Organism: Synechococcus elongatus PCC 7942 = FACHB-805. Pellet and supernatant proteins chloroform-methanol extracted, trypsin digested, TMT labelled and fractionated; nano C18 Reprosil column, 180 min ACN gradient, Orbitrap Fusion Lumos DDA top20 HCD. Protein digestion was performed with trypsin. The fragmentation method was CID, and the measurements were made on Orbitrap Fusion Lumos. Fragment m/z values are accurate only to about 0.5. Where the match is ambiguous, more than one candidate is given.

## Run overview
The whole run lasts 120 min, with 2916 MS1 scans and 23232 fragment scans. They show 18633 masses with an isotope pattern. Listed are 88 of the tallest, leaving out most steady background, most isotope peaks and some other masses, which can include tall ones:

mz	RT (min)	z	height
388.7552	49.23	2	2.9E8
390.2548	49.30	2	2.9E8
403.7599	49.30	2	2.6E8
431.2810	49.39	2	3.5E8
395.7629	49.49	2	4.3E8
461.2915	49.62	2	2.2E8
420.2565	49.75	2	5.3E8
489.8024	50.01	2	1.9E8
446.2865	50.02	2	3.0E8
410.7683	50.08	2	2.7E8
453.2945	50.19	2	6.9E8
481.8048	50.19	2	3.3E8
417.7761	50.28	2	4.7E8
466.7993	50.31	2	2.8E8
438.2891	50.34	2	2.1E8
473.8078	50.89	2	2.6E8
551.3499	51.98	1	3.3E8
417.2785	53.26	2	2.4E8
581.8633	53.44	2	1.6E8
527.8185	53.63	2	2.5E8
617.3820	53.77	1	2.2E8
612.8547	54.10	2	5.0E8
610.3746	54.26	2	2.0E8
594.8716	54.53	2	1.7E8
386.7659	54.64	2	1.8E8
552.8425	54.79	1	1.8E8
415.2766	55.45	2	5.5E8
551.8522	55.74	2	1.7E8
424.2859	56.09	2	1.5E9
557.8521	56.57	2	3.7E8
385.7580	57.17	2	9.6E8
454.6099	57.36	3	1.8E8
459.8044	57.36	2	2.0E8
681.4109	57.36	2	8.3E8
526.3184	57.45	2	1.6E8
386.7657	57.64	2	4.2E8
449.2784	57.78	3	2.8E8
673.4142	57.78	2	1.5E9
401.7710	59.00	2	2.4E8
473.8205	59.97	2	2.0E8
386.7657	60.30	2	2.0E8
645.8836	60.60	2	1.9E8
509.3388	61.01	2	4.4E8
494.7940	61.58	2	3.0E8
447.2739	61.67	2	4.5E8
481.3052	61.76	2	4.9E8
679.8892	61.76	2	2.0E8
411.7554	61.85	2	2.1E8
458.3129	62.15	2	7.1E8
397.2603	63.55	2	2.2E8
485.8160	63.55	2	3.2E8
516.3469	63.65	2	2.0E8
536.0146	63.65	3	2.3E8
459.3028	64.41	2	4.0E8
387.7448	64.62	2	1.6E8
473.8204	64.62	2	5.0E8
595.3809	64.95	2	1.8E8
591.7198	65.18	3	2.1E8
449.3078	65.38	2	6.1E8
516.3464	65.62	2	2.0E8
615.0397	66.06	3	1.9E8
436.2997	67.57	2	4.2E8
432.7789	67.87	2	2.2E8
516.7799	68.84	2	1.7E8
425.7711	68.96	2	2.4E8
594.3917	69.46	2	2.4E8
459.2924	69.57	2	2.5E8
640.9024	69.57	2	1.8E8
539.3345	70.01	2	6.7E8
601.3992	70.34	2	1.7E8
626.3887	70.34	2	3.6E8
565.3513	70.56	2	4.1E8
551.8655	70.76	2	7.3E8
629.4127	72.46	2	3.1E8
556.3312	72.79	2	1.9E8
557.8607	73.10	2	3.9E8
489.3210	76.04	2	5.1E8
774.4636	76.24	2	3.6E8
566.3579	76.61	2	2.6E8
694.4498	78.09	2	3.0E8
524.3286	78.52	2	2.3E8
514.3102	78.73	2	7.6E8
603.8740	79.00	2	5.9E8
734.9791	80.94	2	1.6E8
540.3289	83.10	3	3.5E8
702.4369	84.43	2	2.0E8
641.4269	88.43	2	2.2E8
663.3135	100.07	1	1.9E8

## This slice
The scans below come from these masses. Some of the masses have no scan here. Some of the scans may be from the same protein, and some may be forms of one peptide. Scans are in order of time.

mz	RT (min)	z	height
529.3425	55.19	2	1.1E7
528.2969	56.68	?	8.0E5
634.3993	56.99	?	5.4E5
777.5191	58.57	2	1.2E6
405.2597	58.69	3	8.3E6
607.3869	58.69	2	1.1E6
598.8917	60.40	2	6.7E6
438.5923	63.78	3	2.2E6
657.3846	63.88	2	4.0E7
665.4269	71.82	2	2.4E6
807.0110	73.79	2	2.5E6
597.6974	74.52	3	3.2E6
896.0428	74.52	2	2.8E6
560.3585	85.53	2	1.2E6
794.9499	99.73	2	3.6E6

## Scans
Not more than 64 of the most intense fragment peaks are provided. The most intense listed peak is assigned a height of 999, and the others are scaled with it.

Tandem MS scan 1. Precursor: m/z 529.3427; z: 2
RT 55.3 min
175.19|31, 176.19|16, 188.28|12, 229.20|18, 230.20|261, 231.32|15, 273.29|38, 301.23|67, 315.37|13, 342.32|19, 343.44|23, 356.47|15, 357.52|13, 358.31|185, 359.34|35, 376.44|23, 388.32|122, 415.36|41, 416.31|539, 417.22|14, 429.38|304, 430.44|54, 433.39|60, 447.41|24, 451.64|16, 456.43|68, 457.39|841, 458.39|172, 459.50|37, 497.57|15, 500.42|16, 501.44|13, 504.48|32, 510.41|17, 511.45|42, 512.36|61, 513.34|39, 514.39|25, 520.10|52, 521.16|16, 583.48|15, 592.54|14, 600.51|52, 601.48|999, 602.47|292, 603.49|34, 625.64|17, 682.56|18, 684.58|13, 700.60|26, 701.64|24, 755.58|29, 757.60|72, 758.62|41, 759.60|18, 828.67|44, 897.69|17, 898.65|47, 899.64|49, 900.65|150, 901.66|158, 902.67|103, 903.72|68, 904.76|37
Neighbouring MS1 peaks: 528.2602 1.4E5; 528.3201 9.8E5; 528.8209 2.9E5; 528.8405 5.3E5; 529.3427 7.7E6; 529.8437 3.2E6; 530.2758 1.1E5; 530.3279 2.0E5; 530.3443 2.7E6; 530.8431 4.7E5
Likeliest peptide: (+229.16)-AGVPAGK(+229.16) (confident)
Protein: D-fructose 1,6-bisphosphatase class 2/sedoheptulose 1,7-bisphosphatase (Synpcc7942_0505, Q31QY2)
What each peak is:
175.19|31 [?], 176.19|16 [?], 188.28|12 [?], 229.20|18 [?], 230.20|261 [?], 231.32|15 [?], 273.29|38 [a1], 301.23|67 [?], 315.37|13 [?], 342.32|19 [?], 343.44|23 [?], 356.47|15 [?], 357.52|13 [?], 358.31|185 [b2], 359.34|35 [?], 376.44|23 [y1], 388.32|122 [?], 415.36|41 [y2-18], 416.31|539 [y2-17], 417.22|14 [y2-17+i], 429.38|304 [a3], 430.44|54 [?], 433.39|60 [y2], 447.41|24 [?], 451.64|16 [?], 456.43|68 [?], 457.39|841 [b3], 458.39|172 [b3+i], 459.50|37 [?], 497.57|15 [?], 500.42|16 [?], 501.44|13 [?], 504.48|32 [y3], 510.41|17 [?], 511.45|42 [?], 512.36|61 [?], 513.34|39 [?], 514.39|25 [?], 520.10|52 [?], 521.16|16 [?], 583.48|15 [?], 592.54|14 [?], 600.51|52 [?], 601.48|999 [y4], 602.47|292 [y4+i], 603.49|34 [?], 625.64|17 [?], 682.56|18 [?], 684.58|13 [?], 700.60|26 [y5], 701.64|24 [?], 755.58|29 [?], 757.60|72 [y6], 758.62|41 [y6+i], 759.60|18 [?], 828.67|44 [?], 897.69|17 [?], 898.65|47 [?], 899.64|49 [?], 900.65|150 [?], 901.66|158 [?], 902.67|103 [?], 903.72|68 [?], 904.76|37 [?]

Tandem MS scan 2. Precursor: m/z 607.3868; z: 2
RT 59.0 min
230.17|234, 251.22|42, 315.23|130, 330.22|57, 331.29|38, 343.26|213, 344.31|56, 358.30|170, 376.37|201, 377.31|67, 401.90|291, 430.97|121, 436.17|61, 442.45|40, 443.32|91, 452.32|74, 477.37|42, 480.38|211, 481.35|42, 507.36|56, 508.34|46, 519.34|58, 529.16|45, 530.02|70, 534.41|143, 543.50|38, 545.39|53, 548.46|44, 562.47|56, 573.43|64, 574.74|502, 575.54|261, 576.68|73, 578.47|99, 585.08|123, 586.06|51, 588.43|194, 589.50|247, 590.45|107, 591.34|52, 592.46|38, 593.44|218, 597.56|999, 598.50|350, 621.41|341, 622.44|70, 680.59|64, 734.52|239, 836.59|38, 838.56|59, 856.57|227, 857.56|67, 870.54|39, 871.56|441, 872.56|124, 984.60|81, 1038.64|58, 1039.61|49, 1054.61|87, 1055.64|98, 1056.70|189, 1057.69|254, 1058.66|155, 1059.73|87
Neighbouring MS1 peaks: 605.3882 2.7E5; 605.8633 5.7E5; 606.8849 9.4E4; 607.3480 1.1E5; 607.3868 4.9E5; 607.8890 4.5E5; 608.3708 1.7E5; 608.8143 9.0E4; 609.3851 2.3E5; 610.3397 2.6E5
Likeliest peptide: (+229.16)-IHLSGTK(+229.16) (confident)
Protein: Sulfate adenylyltransferase (sat, Q31RJ2)
What each peak is:
230.17|234 [?], 251.22|42 [?], 315.23|130 [a1], 330.22|57 [?], 331.29|38 [?], 343.26|213 [b1], 344.31|56 [?], 358.30|170 [y1-18], 376.37|201 [y1], 377.31|67 [y1+i], 401.90|291 [?], 430.97|121 [?], 436.17|61 [?], 442.45|40 [?], 443.32|91 [?], 452.32|74 [a2], 477.37|42 [y2], 480.38|211 [b2], 481.35|42 [b2+i], 507.36|56 [?], 508.34|46 [?], 519.34|58 [?], 529.16|45 [?], 530.02|70 [?], 534.41|143 [y3], 543.50|38 [?], 545.39|53 [?], 548.46|44 [?], 562.47|56 [?], 573.43|64 [?], 574.74|502 [?], 575.54|261 [?], 576.68|73 [?], 578.47|99 [?], 585.08|123 [?], 586.06|51 [?], 588.43|194 [?], 589.50|247 [?], 590.45|107 [?], 591.34|52 [?], 592.46|38 [?], 593.44|218 [b3], 597.56|999 [?], 598.50|350 [?], 621.41|341 [y4], 622.44|70 [y4+i], 680.59|64 [b4], 734.52|239 [y5], 836.59|38 [?], 838.56|59 [b6], 856.57|227 [?], 857.56|67 [?], 870.54|39 [?], 871.56|441 [y6], 872.56|124 [y6+i], 984.60|81 [?], 1038.64|58 [?], 1039.61|49 [?], 1054.61|87 [?], 1055.64|98 [?], 1056.70|189 [?], 1057.69|254 [?], 1058.66|155 [?], 1059.73|87 [?]

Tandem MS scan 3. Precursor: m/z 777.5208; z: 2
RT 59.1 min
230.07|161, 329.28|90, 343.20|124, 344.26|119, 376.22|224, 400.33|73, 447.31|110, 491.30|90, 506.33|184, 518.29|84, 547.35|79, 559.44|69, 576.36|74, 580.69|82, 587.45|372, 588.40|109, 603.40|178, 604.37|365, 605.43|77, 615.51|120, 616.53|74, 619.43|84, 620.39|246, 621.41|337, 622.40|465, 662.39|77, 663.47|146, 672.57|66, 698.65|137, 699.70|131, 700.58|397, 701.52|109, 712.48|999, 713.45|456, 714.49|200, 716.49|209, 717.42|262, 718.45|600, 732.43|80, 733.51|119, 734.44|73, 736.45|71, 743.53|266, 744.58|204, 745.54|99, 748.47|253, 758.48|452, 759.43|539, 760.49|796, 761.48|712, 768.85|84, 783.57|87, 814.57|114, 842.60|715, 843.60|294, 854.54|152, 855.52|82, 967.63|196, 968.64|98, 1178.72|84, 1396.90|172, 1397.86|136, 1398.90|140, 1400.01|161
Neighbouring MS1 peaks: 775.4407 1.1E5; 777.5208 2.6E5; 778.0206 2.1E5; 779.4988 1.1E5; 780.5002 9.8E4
Likeliest peptide: (+229.16)-K(+229.16)LAAPPAAK(+229.16) (confident)
Protein: D-fructose 1,6-bisphosphatase class 2/sedoheptulose 1,7-bisphosphatase (Synpcc7942_0505, Q31QY2)
What each peak is:
230.07|161 [?], 329.28|90 [?], 343.20|124 [?], 344.26|119 [?], 376.22|224 [y1], 400.33|73 [?], 447.31|110 [y2], 491.30|90 [?], 506.33|184 [?], 518.29|84 [y3], 547.35|79 [?], 559.44|69 [a1], 576.36|74 [?], 580.69|82 [?], 587.45|372 [b1], 588.40|109 [b1+i], 603.40|178 [?], 604.37|365 [?], 605.43|77 [?], 615.51|120 [y4], 616.53|74 [?], 619.43|84 [?], 620.39|246 [?], 621.41|337 [?], 622.40|465 [?], 662.39|77 [?], 663.47|146 [?], 672.57|66 [a2], 698.65|137 [?], 699.70|131 [?], 700.58|397 [b2], 701.52|109 [b2+i], 712.48|999 [y5], 713.45|456 [y5+i], 714.49|200 [?], 716.49|209 [?], 717.42|262 [?], 718.45|600 [?], 732.43|80 [?], 733.51|119 [?], 734.44|73 [?], 736.45|71 [?], 743.53|266 [a3], 744.58|204 [?], 745.54|99 [?], 748.47|253 [?], 758.48|452 [?], 759.43|539 [?], 760.49|796 [?], 761.48|712 [?], 768.85|84 [precursor-18^2], 783.57|87 [y6], 814.57|114 [a4], 842.60|715 [b4], 843.60|294 [b4+i], 854.54|152 [y7], 855.52|82 [y7+i], 967.63|196 [y8], 968.64|98 [y8+i], 1178.72|84 [b8], 1396.90|172 [?], 1397.86|136 [?], 1398.90|140 [?], 1400.01|161 [?]

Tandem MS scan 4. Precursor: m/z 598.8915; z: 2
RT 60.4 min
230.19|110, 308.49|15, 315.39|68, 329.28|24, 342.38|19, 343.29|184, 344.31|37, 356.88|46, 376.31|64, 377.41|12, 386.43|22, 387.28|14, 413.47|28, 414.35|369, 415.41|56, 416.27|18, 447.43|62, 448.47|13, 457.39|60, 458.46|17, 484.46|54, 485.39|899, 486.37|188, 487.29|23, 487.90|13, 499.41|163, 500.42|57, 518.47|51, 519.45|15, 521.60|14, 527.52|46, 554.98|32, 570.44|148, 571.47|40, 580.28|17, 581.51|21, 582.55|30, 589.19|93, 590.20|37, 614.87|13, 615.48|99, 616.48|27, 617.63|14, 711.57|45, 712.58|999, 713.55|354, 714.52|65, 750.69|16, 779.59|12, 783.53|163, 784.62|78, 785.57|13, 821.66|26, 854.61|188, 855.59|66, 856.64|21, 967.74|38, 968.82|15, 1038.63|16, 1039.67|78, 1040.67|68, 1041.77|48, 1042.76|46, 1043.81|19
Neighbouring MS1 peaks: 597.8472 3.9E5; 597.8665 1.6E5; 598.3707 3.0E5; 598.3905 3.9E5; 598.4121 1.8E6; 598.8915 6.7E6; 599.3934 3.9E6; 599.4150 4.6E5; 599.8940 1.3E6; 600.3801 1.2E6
Against scan 3, the neutral mass is about 357.26 Da lighter. Shared peaks include that scan's y1, y2, y3, y4, y5, y6 and y7. Moved by the same mass: that scan's b2 to 343.29 (b1 here), b4 to 485.39 (b3 here), b8 to 821.66 (b7 here).
Likeliest peptide: (+229.16)-LAAPPAAK(+229.16) (confident)
Protein: D-fructose 1,6-bisphosphatase class 2/sedoheptulose 1,7-bisphosphatase (Synpcc7942_0505, Q31QY2)
What each peak is:
230.19|110 [?], 308.49|15 [?], 315.39|68 [a1], 329.28|24 [?], 342.38|19 [?], 343.29|184 [b1], 344.31|37 [?], 356.88|46 [y5^2], 376.31|64 [y1], 377.41|12 [y1+i], 386.43|22 [a2], 387.28|14 [?], 413.47|28 [?], 414.35|369 [b2], 415.41|56 [b2+i], 416.27|18 [?], 447.43|62 [y2], 448.47|13 [y2+i], 457.39|60 [a3], 458.46|17 [?], 484.46|54 [?], 485.39|899 [b3], 486.37|188 [b3+i], 487.29|23 [?], 487.90|13 [?], 499.41|163 [?], 500.42|57 [?], 518.47|51 [y3], 519.45|15 [y3+i], 521.60|14 [?], 527.52|46 [?], 554.98|32 [?], 570.44|148 [?], 571.47|40 [?], 580.28|17 [?], 581.51|21 [?], 582.55|30 [b4], 589.19|93 [?], 590.20|37 [?], 614.87|13 [?], 615.48|99 [y4], 616.48|27 [y4+i], 617.63|14 [?], 711.57|45 [?], 712.58|999 [y5], 713.55|354 [y5+i], 714.52|65 [?], 750.69|16 [?], 779.59|12 [?], 783.53|163 [y6], 784.62|78 [y6+i], 785.57|13 [?], 821.66|26 [b7], 854.61|188 [y7], 855.59|66 [y7+i], 856.64|21 [?], 967.74|38 [?], 968.82|15 [?], 1038.63|16 [?], 1039.67|78 [?], 1040.67|68 [?], 1041.77|48 [?], 1042.76|46 [?], 1043.81|19 [?]

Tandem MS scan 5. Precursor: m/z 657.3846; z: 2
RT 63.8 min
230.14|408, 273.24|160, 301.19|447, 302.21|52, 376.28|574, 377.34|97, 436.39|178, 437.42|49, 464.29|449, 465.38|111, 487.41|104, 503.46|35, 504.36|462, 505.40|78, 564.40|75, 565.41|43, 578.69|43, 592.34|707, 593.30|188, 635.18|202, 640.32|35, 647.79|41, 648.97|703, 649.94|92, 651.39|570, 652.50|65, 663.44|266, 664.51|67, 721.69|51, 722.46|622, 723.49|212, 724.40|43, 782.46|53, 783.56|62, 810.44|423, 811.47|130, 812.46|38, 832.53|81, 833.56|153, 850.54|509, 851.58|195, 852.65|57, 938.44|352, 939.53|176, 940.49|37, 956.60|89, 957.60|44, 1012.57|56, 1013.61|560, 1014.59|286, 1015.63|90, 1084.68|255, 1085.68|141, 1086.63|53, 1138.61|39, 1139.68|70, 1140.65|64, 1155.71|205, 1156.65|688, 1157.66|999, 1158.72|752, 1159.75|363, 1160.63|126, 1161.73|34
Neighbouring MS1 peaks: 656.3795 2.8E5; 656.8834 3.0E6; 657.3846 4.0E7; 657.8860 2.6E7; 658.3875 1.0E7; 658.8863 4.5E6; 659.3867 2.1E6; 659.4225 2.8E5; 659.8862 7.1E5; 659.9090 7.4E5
Likeliest peptide: (+229.16)-AYQAFQK(+229.16) (confident)
Protein: Large ribosomal subunit protein uL10 (rplJ, Q31QK5)
What each peak is:
230.14|408 [?], 273.24|160 [a1], 301.19|447 [b1], 302.21|52 [?], 376.28|574 [y1], 377.34|97 [y1+i], 436.39|178 [a2], 437.42|49 [?], 464.29|449 [b2], 465.38|111 [b2+i], 487.41|104 [y2-17], 503.46|35 [?], 504.36|462 [y2], 505.40|78 [y2+i], 564.40|75 [a3], 565.41|43 [?], 578.69|43 [?], 592.34|707 [b3], 593.30|188 [b3+i], 635.18|202 [?], 640.32|35 [?], 647.79|41 [?], 648.97|703 [?], 649.94|92 [?], 651.39|570 [y3], 652.50|65 [y3+i], 663.44|266 [b4], 664.51|67 [b4+i], 721.69|51 [?], 722.46|622 [y4], 723.49|212 [y4+i], 724.40|43 [?], 782.46|53 [a5], 783.56|62 [?], 810.44|423 [b5], 811.47|130 [b5+i], 812.46|38 [?], 832.53|81 [y5-18], 833.56|153 [y5-17], 850.54|509 [y5], 851.58|195 [y5+i], 852.65|57 [?], 938.44|352 [b6], 939.53|176 [b6+i], 940.49|37 [?], 956.60|89 [?], 957.60|44 [?], 1012.57|56 [?], 1013.61|560 [y6], 1014.59|286 [y6+i], 1015.63|90 [?], 1084.68|255 [?], 1085.68|141 [?], 1086.63|53 [?], 1138.61|39 [?], 1139.68|70 [?], 1140.65|64 [?], 1155.71|205 [?], 1156.65|688 [?], 1157.66|999 [?], 1158.72|752 [?], 1159.75|363 [?], 1160.63|126 [?], 1161.73|34 [?]

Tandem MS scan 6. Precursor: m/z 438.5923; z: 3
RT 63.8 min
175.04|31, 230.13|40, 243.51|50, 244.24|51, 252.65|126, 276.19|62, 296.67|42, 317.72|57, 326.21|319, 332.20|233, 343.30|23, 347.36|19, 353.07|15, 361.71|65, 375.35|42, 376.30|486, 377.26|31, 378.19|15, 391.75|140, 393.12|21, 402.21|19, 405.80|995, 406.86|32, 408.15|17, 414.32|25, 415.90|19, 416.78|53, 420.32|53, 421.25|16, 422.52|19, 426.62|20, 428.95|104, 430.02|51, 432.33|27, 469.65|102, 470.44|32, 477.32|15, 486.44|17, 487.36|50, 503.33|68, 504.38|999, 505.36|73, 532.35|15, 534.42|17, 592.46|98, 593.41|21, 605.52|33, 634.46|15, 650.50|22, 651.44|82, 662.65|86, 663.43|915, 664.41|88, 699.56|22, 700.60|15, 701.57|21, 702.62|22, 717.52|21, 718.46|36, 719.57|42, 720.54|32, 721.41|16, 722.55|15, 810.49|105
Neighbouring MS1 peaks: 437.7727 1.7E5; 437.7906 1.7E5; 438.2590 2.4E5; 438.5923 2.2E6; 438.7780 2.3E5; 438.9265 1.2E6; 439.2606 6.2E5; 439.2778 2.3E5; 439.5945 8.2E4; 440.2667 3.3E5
Same neutral mass as scan 5, in a different charge state and at about the same time. The peaks in common include scan 5's b3, b4, b5, y1, y2 and y3.
Likeliest peptide: (+229.16)-AYQAFQK(+229.16) (confident)
Protein: Large ribosomal subunit protein uL10 (rplJ, Q31QK5)
What each peak is:
175.04|31 [?], 230.13|40 [?], 243.51|50 [?], 244.24|51 [?], 252.65|126 [y2^2], 276.19|62 [?], 296.67|42 [?], 317.72|57 [?], 326.21|319 [y3^2], 332.20|233 [b4^2], 343.30|23 [?], 347.36|19 [?], 353.07|15 [?], 361.71|65 [y4^2], 375.35|42 [?], 376.30|486 [y1], 377.26|31 [y1+i], 378.19|15 [?], 391.75|140 [?], 393.12|21 [?], 402.21|19 [?], 405.80|995 [b5^2], 406.86|32 [?], 408.15|17 [?], 414.32|25 [?], 415.90|19 [?], 416.78|53 [?], 420.32|53 [?], 421.25|16 [?], 422.52|19 [?], 426.62|20 [?], 428.95|104 [?], 430.02|51 [?], 432.33|27 [?], 469.65|102 [b6^2], 470.44|32 [?], 477.32|15 [?], 486.44|17 [?], 487.36|50 [y2-17], 503.33|68 [?], 504.38|999 [y2], 505.36|73 [y2+i], 532.35|15 [?], 534.42|17 [?], 592.46|98 [b3], 593.41|21 [b3+i], 605.52|33 [?], 634.46|15 [?], 650.50|22 [?], 651.44|82 [y3], 662.65|86 [?], 663.43|915 [b4], 664.41|88 [b4+i], 699.56|22 [?], 700.60|15 [?], 701.57|21 [?], 702.62|22 [?], 717.52|21 [?], 718.46|36 [?], 719.57|42 [?], 720.54|32 [?], 721.41|16 [?], 722.55|15 [?], 810.49|105 [b5]

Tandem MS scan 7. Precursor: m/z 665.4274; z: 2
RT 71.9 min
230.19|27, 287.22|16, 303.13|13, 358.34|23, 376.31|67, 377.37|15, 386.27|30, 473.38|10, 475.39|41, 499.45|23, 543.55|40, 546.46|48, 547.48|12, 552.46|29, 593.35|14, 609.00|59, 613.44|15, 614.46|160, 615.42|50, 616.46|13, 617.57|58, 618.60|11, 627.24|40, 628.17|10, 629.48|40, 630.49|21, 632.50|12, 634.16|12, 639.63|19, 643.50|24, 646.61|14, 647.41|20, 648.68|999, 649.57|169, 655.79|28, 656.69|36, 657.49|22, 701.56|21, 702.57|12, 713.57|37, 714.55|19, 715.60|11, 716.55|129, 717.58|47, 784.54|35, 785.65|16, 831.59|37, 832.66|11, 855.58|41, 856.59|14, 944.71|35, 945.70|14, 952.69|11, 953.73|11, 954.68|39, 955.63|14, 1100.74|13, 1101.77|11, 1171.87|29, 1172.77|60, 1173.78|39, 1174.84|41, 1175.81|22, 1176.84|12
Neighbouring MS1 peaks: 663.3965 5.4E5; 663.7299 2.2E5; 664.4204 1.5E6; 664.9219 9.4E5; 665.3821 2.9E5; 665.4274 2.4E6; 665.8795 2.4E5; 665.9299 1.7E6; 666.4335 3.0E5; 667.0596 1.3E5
Likeliest peptide: (+229.16)-GVLN(+0.98)VAAVK(+229.16) (confident)
Protein: Chaperonin GroEL (groEL, P22879)
What each peak is:
230.19|27 [?], 287.22|16 [?], 303.13|13 [?], 358.34|23 [?], 376.31|67 [y1], 377.37|15 [y1+i], 386.27|30 [b2], 473.38|10 [?], 475.39|41 [y2], 499.45|23 [b3], 543.55|40 [?], 546.46|48 [y3], 547.48|12 [y3+i], 552.46|29 [?], 593.35|14 [?], 609.00|59 [?], 613.44|15 [?], 614.46|160 [b4], 615.42|50 [b4+i], 616.46|13 [?], 617.57|58 [y4], 618.60|11 [y4+i], 627.24|40 [?], 628.17|10 [?], 629.48|40 [?], 630.49|21 [?], 632.50|12 [?], 634.16|12 [?], 639.63|19 [?], 643.50|24 [?], 646.61|14 [?], 647.41|20 [?], 648.68|999 [?], 649.57|169 [?], 655.79|28 [?], 656.69|36 [precursor-18^2], 657.49|22 [?], 701.56|21 [?], 702.57|12 [?], 713.57|37 [b5], 714.55|19 [b5+i], 715.60|11 [?], 716.55|129 [y5], 717.58|47 [y5+i], 784.54|35 [b6], 785.65|16 [b6+i], 831.59|37 [y6], 832.66|11 [y6+i], 855.58|41 [b7], 856.59|14 [b7+i], 944.71|35 [y7], 945.70|14 [y7+i], 952.69|11 [?], 953.73|11 [?], 954.68|39 [b8], 955.63|14 [b8+i], 1100.74|13 [?], 1101.77|11 [?], 1171.87|29 [?], 1172.77|60 [?], 1173.78|39 [?], 1174.84|41 [?], 1175.81|22 [?], 1176.84|12 [?]

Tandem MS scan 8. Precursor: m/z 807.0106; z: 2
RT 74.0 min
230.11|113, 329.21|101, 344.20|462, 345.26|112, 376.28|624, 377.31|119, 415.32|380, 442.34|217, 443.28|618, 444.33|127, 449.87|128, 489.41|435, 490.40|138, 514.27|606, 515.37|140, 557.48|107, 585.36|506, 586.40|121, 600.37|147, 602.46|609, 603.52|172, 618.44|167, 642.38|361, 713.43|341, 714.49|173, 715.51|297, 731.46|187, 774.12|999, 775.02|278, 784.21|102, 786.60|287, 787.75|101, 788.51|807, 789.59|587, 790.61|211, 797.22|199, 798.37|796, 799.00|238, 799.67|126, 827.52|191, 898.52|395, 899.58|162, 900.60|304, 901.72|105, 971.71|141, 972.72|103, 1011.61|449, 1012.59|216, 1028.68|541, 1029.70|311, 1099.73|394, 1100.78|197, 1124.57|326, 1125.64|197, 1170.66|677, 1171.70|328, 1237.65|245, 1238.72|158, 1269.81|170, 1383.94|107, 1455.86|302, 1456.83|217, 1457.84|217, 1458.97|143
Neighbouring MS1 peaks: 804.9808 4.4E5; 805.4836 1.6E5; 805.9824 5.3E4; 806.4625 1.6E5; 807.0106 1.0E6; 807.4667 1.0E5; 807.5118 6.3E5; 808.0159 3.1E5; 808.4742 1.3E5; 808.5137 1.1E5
Likeliest peptide: (+229.16)-NVAAGANAILLK(+229.16) (confident)
Protein: Chaperonin GroEL (groEL, P22879)
What each peak is:
230.11|113 [?], 329.21|101 [?], 344.20|462 [b1], 345.26|112 [?], 376.28|624 [y1], 377.31|119 [y1+i], 415.32|380 [a2], 442.34|217 [?], 443.28|618 [b2], 444.33|127 [b2+i], 449.87|128 [?], 489.41|435 [y2], 490.40|138 [y2+i], 514.27|606 [b3], 515.37|140 [b3+i], 557.48|107 [?], 585.36|506 [b4], 586.40|121 [b4+i], 600.37|147 [?], 602.46|609 [y3], 603.52|172 [y3+i], 618.44|167 [?], 642.38|361 [b5], 713.43|341 [b6], 714.49|173 [b6+i], 715.51|297 [y4], 731.46|187 [?], 774.12|999 [?], 775.02|278 [?], 784.21|102 [?], 786.60|287 [y5], 787.75|101 [y5+i], 788.51|807 [?], 789.59|587 [?], 790.61|211 [?], 797.22|199 [?], 798.37|796 [precursor-18^2], 799.00|238 [?], 799.67|126 [?], 827.52|191 [b7], 898.52|395 [b8], 899.58|162 [b8+i], 900.60|304 [y6], 901.72|105 [y6+i], 971.71|141 [y7], 972.72|103 [y7+i], 1011.61|449 [b9], 1012.59|216 [b9+i], 1028.68|541 [y8], 1029.70|311 [y8+i], 1099.73|394 [y9], 1100.78|197 [y9+i], 1124.57|326 [b10], 1125.64|197 [b10+i], 1170.66|677 [y10], 1171.70|328 [y10+i], 1237.65|245 [b11], 1238.72|158 [b11+i], 1269.81|170 [y11], 1383.94|107 [?], 1455.86|302 [?], 1456.83|217 [?], 1457.84|217 [?], 1458.97|143 [?]

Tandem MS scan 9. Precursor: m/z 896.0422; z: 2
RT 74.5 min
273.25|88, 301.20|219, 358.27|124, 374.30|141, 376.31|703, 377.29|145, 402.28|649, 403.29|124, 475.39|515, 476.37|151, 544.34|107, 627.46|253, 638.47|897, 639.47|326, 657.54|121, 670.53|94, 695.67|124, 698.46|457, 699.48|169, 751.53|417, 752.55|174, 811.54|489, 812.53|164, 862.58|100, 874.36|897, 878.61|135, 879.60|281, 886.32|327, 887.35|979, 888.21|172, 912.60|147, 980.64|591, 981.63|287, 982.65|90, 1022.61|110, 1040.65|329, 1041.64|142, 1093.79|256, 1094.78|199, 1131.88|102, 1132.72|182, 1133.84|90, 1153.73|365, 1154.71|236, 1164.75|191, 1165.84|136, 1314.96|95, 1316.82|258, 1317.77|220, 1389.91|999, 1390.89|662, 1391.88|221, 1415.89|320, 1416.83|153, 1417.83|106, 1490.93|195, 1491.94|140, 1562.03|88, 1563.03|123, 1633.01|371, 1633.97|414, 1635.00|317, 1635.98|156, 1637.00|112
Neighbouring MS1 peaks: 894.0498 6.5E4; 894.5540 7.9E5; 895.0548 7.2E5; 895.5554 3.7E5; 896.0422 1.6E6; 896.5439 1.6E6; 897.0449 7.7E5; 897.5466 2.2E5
Likeliest peptide: (+229.16)-ATPQALTQIYVK(+229.16) (confident)
Protein: Hydrophobe/amphiphile efflux-1 HAE1 (Synpcc7942_2369, Q31KM0)
What each peak is:
273.25|88 [a1], 301.20|219 [b1], 358.27|124 [y1-18], 374.30|141 [a2], 376.31|703 [y1], 377.29|145 [y1+i], 402.28|649 [b2], 403.29|124 [b2+i], 475.39|515 [y2], 476.37|151 [y2+i], 544.34|107 [?], 627.46|253 [b4], 638.47|897 [y3], 639.47|326 [y3+i], 657.54|121 [?], 670.53|94 [a5], 695.67|124 [y10^2], 698.46|457 [b5], 699.48|169 [b5+i], 751.53|417 [y4], 752.55|174 [y4+i], 811.54|489 [b6], 812.53|164 [b6+i], 862.58|100 [y5-17], 874.36|897 [?], 878.61|135 [?], 879.60|281 [y5], 886.32|327 [?], 887.35|979 [precursor-18^2], 888.21|172 [?], 912.60|147 [b7], 980.64|591 [y6], 981.63|287 [y6+i], 982.65|90 [?], 1022.61|110 [b8-18], 1040.65|329 [b8], 1041.64|142 [b8+i], 1093.79|256 [y7], 1094.78|199 [y7+i], 1131.88|102 [?], 1132.72|182 [?], 1133.84|90 [?], 1153.73|365 [b9], 1154.71|236 [b9+i], 1164.75|191 [y8], 1165.84|136 [y8+i], 1314.96|95 [?], 1316.82|258 [b10], 1317.77|220 [b10+i], 1389.91|999 [y10], 1390.89|662 [y10+i], 1391.88|221 [?], 1415.89|320 [b11], 1416.83|153 [b11+i], 1417.83|106 [?], 1490.93|195 [y11], 1491.94|140 [y11+i], 1562.03|88 [?], 1563.03|123 [?], 1633.01|371 [?], 1633.97|414 [?], 1635.00|317 [?], 1635.98|156 [?], 1637.00|112 [?]

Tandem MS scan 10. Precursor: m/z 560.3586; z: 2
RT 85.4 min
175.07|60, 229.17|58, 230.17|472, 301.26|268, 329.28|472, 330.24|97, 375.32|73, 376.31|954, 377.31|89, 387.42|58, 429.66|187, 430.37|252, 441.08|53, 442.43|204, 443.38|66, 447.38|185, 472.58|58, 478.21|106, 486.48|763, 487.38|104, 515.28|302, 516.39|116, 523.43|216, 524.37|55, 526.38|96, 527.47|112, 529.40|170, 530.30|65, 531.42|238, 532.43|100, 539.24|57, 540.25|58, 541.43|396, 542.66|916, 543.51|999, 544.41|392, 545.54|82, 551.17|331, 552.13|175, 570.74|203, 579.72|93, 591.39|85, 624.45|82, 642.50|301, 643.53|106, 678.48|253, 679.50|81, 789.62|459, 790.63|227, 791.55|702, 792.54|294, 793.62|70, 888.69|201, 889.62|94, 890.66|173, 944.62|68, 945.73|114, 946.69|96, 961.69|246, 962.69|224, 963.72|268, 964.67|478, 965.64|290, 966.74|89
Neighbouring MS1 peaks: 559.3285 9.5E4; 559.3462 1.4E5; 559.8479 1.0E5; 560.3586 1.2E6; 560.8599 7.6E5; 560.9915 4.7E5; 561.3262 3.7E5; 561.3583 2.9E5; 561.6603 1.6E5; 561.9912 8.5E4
Likeliest peptide: (+229.16)-VLSIFVGR (confident)
Protein: Inorganic carbon transporter (dc14, P72547)
What each peak is:
175.07|60 [y1], 229.17|58 [?], 230.17|472 [?], 301.26|268 [a1], 329.28|472 [b1], 330.24|97 [?], 375.32|73 [?], 376.31|954 [?], 377.31|89 [?], 387.42|58 [y7-18^2], 429.66|187 [?], 430.37|252 [?], 441.08|53 [?], 442.43|204 [b2], 443.38|66 [b2+i], 447.38|185 [?], 472.58|58 [?], 478.21|106 [y4], 486.48|763 [?], 487.38|104 [?], 515.28|302 [?], 516.39|116 [?], 523.43|216 [?], 524.37|55 [?], 526.38|96 [?], 527.47|112 [?], 529.40|170 [b3], 530.30|65 [b3+i], 531.42|238 [?], 532.43|100 [?], 539.24|57 [?], 540.25|58 [?], 541.43|396 [?], 542.66|916 [?], 543.51|999 [?], 544.41|392 [?], 545.54|82 [?], 551.17|331 [precursor-18^2], 552.13|175 [?], 570.74|203 [?], 579.72|93 [?], 591.39|85 [y5], 624.45|82 [b4-18], 642.50|301 [b4], 643.53|106 [b4+i], 678.48|253 [y6], 679.50|81 [y6+i], 789.62|459 [b5], 790.63|227 [b5+i], 791.55|702 [y7], 792.54|294 [y7+i], 793.62|70 [?], 888.69|201 [b6], 889.62|94 [b6+i], 890.66|173 [?], 944.62|68 [?], 945.73|114 [b7], 946.69|96 [?], 961.69|246 [?], 962.69|224 [?], 963.72|268 [?], 964.67|478 [?], 965.64|290 [?], 966.74|89 [?]

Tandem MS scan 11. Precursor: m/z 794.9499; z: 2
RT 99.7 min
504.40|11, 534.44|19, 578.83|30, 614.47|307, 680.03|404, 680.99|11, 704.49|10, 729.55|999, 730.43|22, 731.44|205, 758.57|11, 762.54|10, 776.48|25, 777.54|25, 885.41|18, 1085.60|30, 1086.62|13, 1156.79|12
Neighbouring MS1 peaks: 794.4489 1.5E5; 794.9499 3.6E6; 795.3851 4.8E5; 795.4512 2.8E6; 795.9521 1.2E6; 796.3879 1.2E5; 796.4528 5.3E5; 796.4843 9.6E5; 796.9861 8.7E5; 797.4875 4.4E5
Likeliest peptide: (+229.16)-SALQNAASIAAMVL (possible)
Protein: Chaperonin GroEL (groEL, P22879), if the peptide is right
What each peak is:
504.40|11 [y5], 534.44|19 [?], 578.83|30 [?], 614.47|307 [?], 680.03|404 [?], 680.99|11 [?], 704.49|10 [?], 729.55|999 [?], 730.43|22 [?], 731.44|205 [?], 758.57|11 [?], 762.54|10 [?], 776.48|25 [?], 777.54|25 [?], 885.41|18 [?], 1085.60|30 [b9], 1086.62|13 [b9+i], 1156.79|12 [b10]

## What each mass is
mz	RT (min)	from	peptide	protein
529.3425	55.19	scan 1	(+229.16)-AGVPAGK(+229.16)	Synpcc7942_0505
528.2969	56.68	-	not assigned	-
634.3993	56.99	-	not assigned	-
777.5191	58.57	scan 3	(+229.16)-K(+229.16)LAAPPAAK(+229.16)	Synpcc7942_0505
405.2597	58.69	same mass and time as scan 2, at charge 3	(+229.16)-IHLSGTK(+229.16)	sat
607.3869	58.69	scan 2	(+229.16)-IHLSGTK(+229.16)	sat
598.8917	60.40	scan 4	(+229.16)-LAAPPAAK(+229.16)	Synpcc7942_0505
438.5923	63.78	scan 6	(+229.16)-AYQAFQK(+229.16)	rplJ
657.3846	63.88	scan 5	(+229.16)-AYQAFQK(+229.16)	rplJ
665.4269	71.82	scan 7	(+229.16)-GVLN(+0.98)VAAVK(+229.16)	groEL
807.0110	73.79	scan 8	(+229.16)-NVAAGANAILLK(+229.16)	groEL
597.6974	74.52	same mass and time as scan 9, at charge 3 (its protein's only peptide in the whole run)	(+229.16)-ATPQALTQIYVK(+229.16)	Hydrophobe/amphiphile efflux-1 HAE1 (Q31KM0) (rests on one peptide)
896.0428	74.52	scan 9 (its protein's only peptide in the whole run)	(+229.16)-ATPQALTQIYVK(+229.16)	Hydrophobe/amphiphile efflux-1 HAE1 (Q31KM0) (rests on one peptide)
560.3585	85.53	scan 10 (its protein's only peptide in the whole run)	(+229.16)-VLSIFVGR	dc14 (rests on one peptide)
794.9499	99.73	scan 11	(+229.16)-SALQNAASIAAMVL (uncertain)	groEL, if the peptide is right

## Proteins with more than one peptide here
- Scans 1, 3 and 4: 3 peptides of D-fructose 1,6-bisphosphatase class 2/sedoheptulose 1,7-bisphosphatase (Synpcc7942_0505, Q31QY2). These scans cover residues 82-88 and 134-142 of its 345 residues.
- Scans 7 and 8: 2 peptides of Chaperonin GroEL (groEL, P22879). These scans cover residues 105-116 and 268-276 of its 544 residues. Scan 11 may belong here too.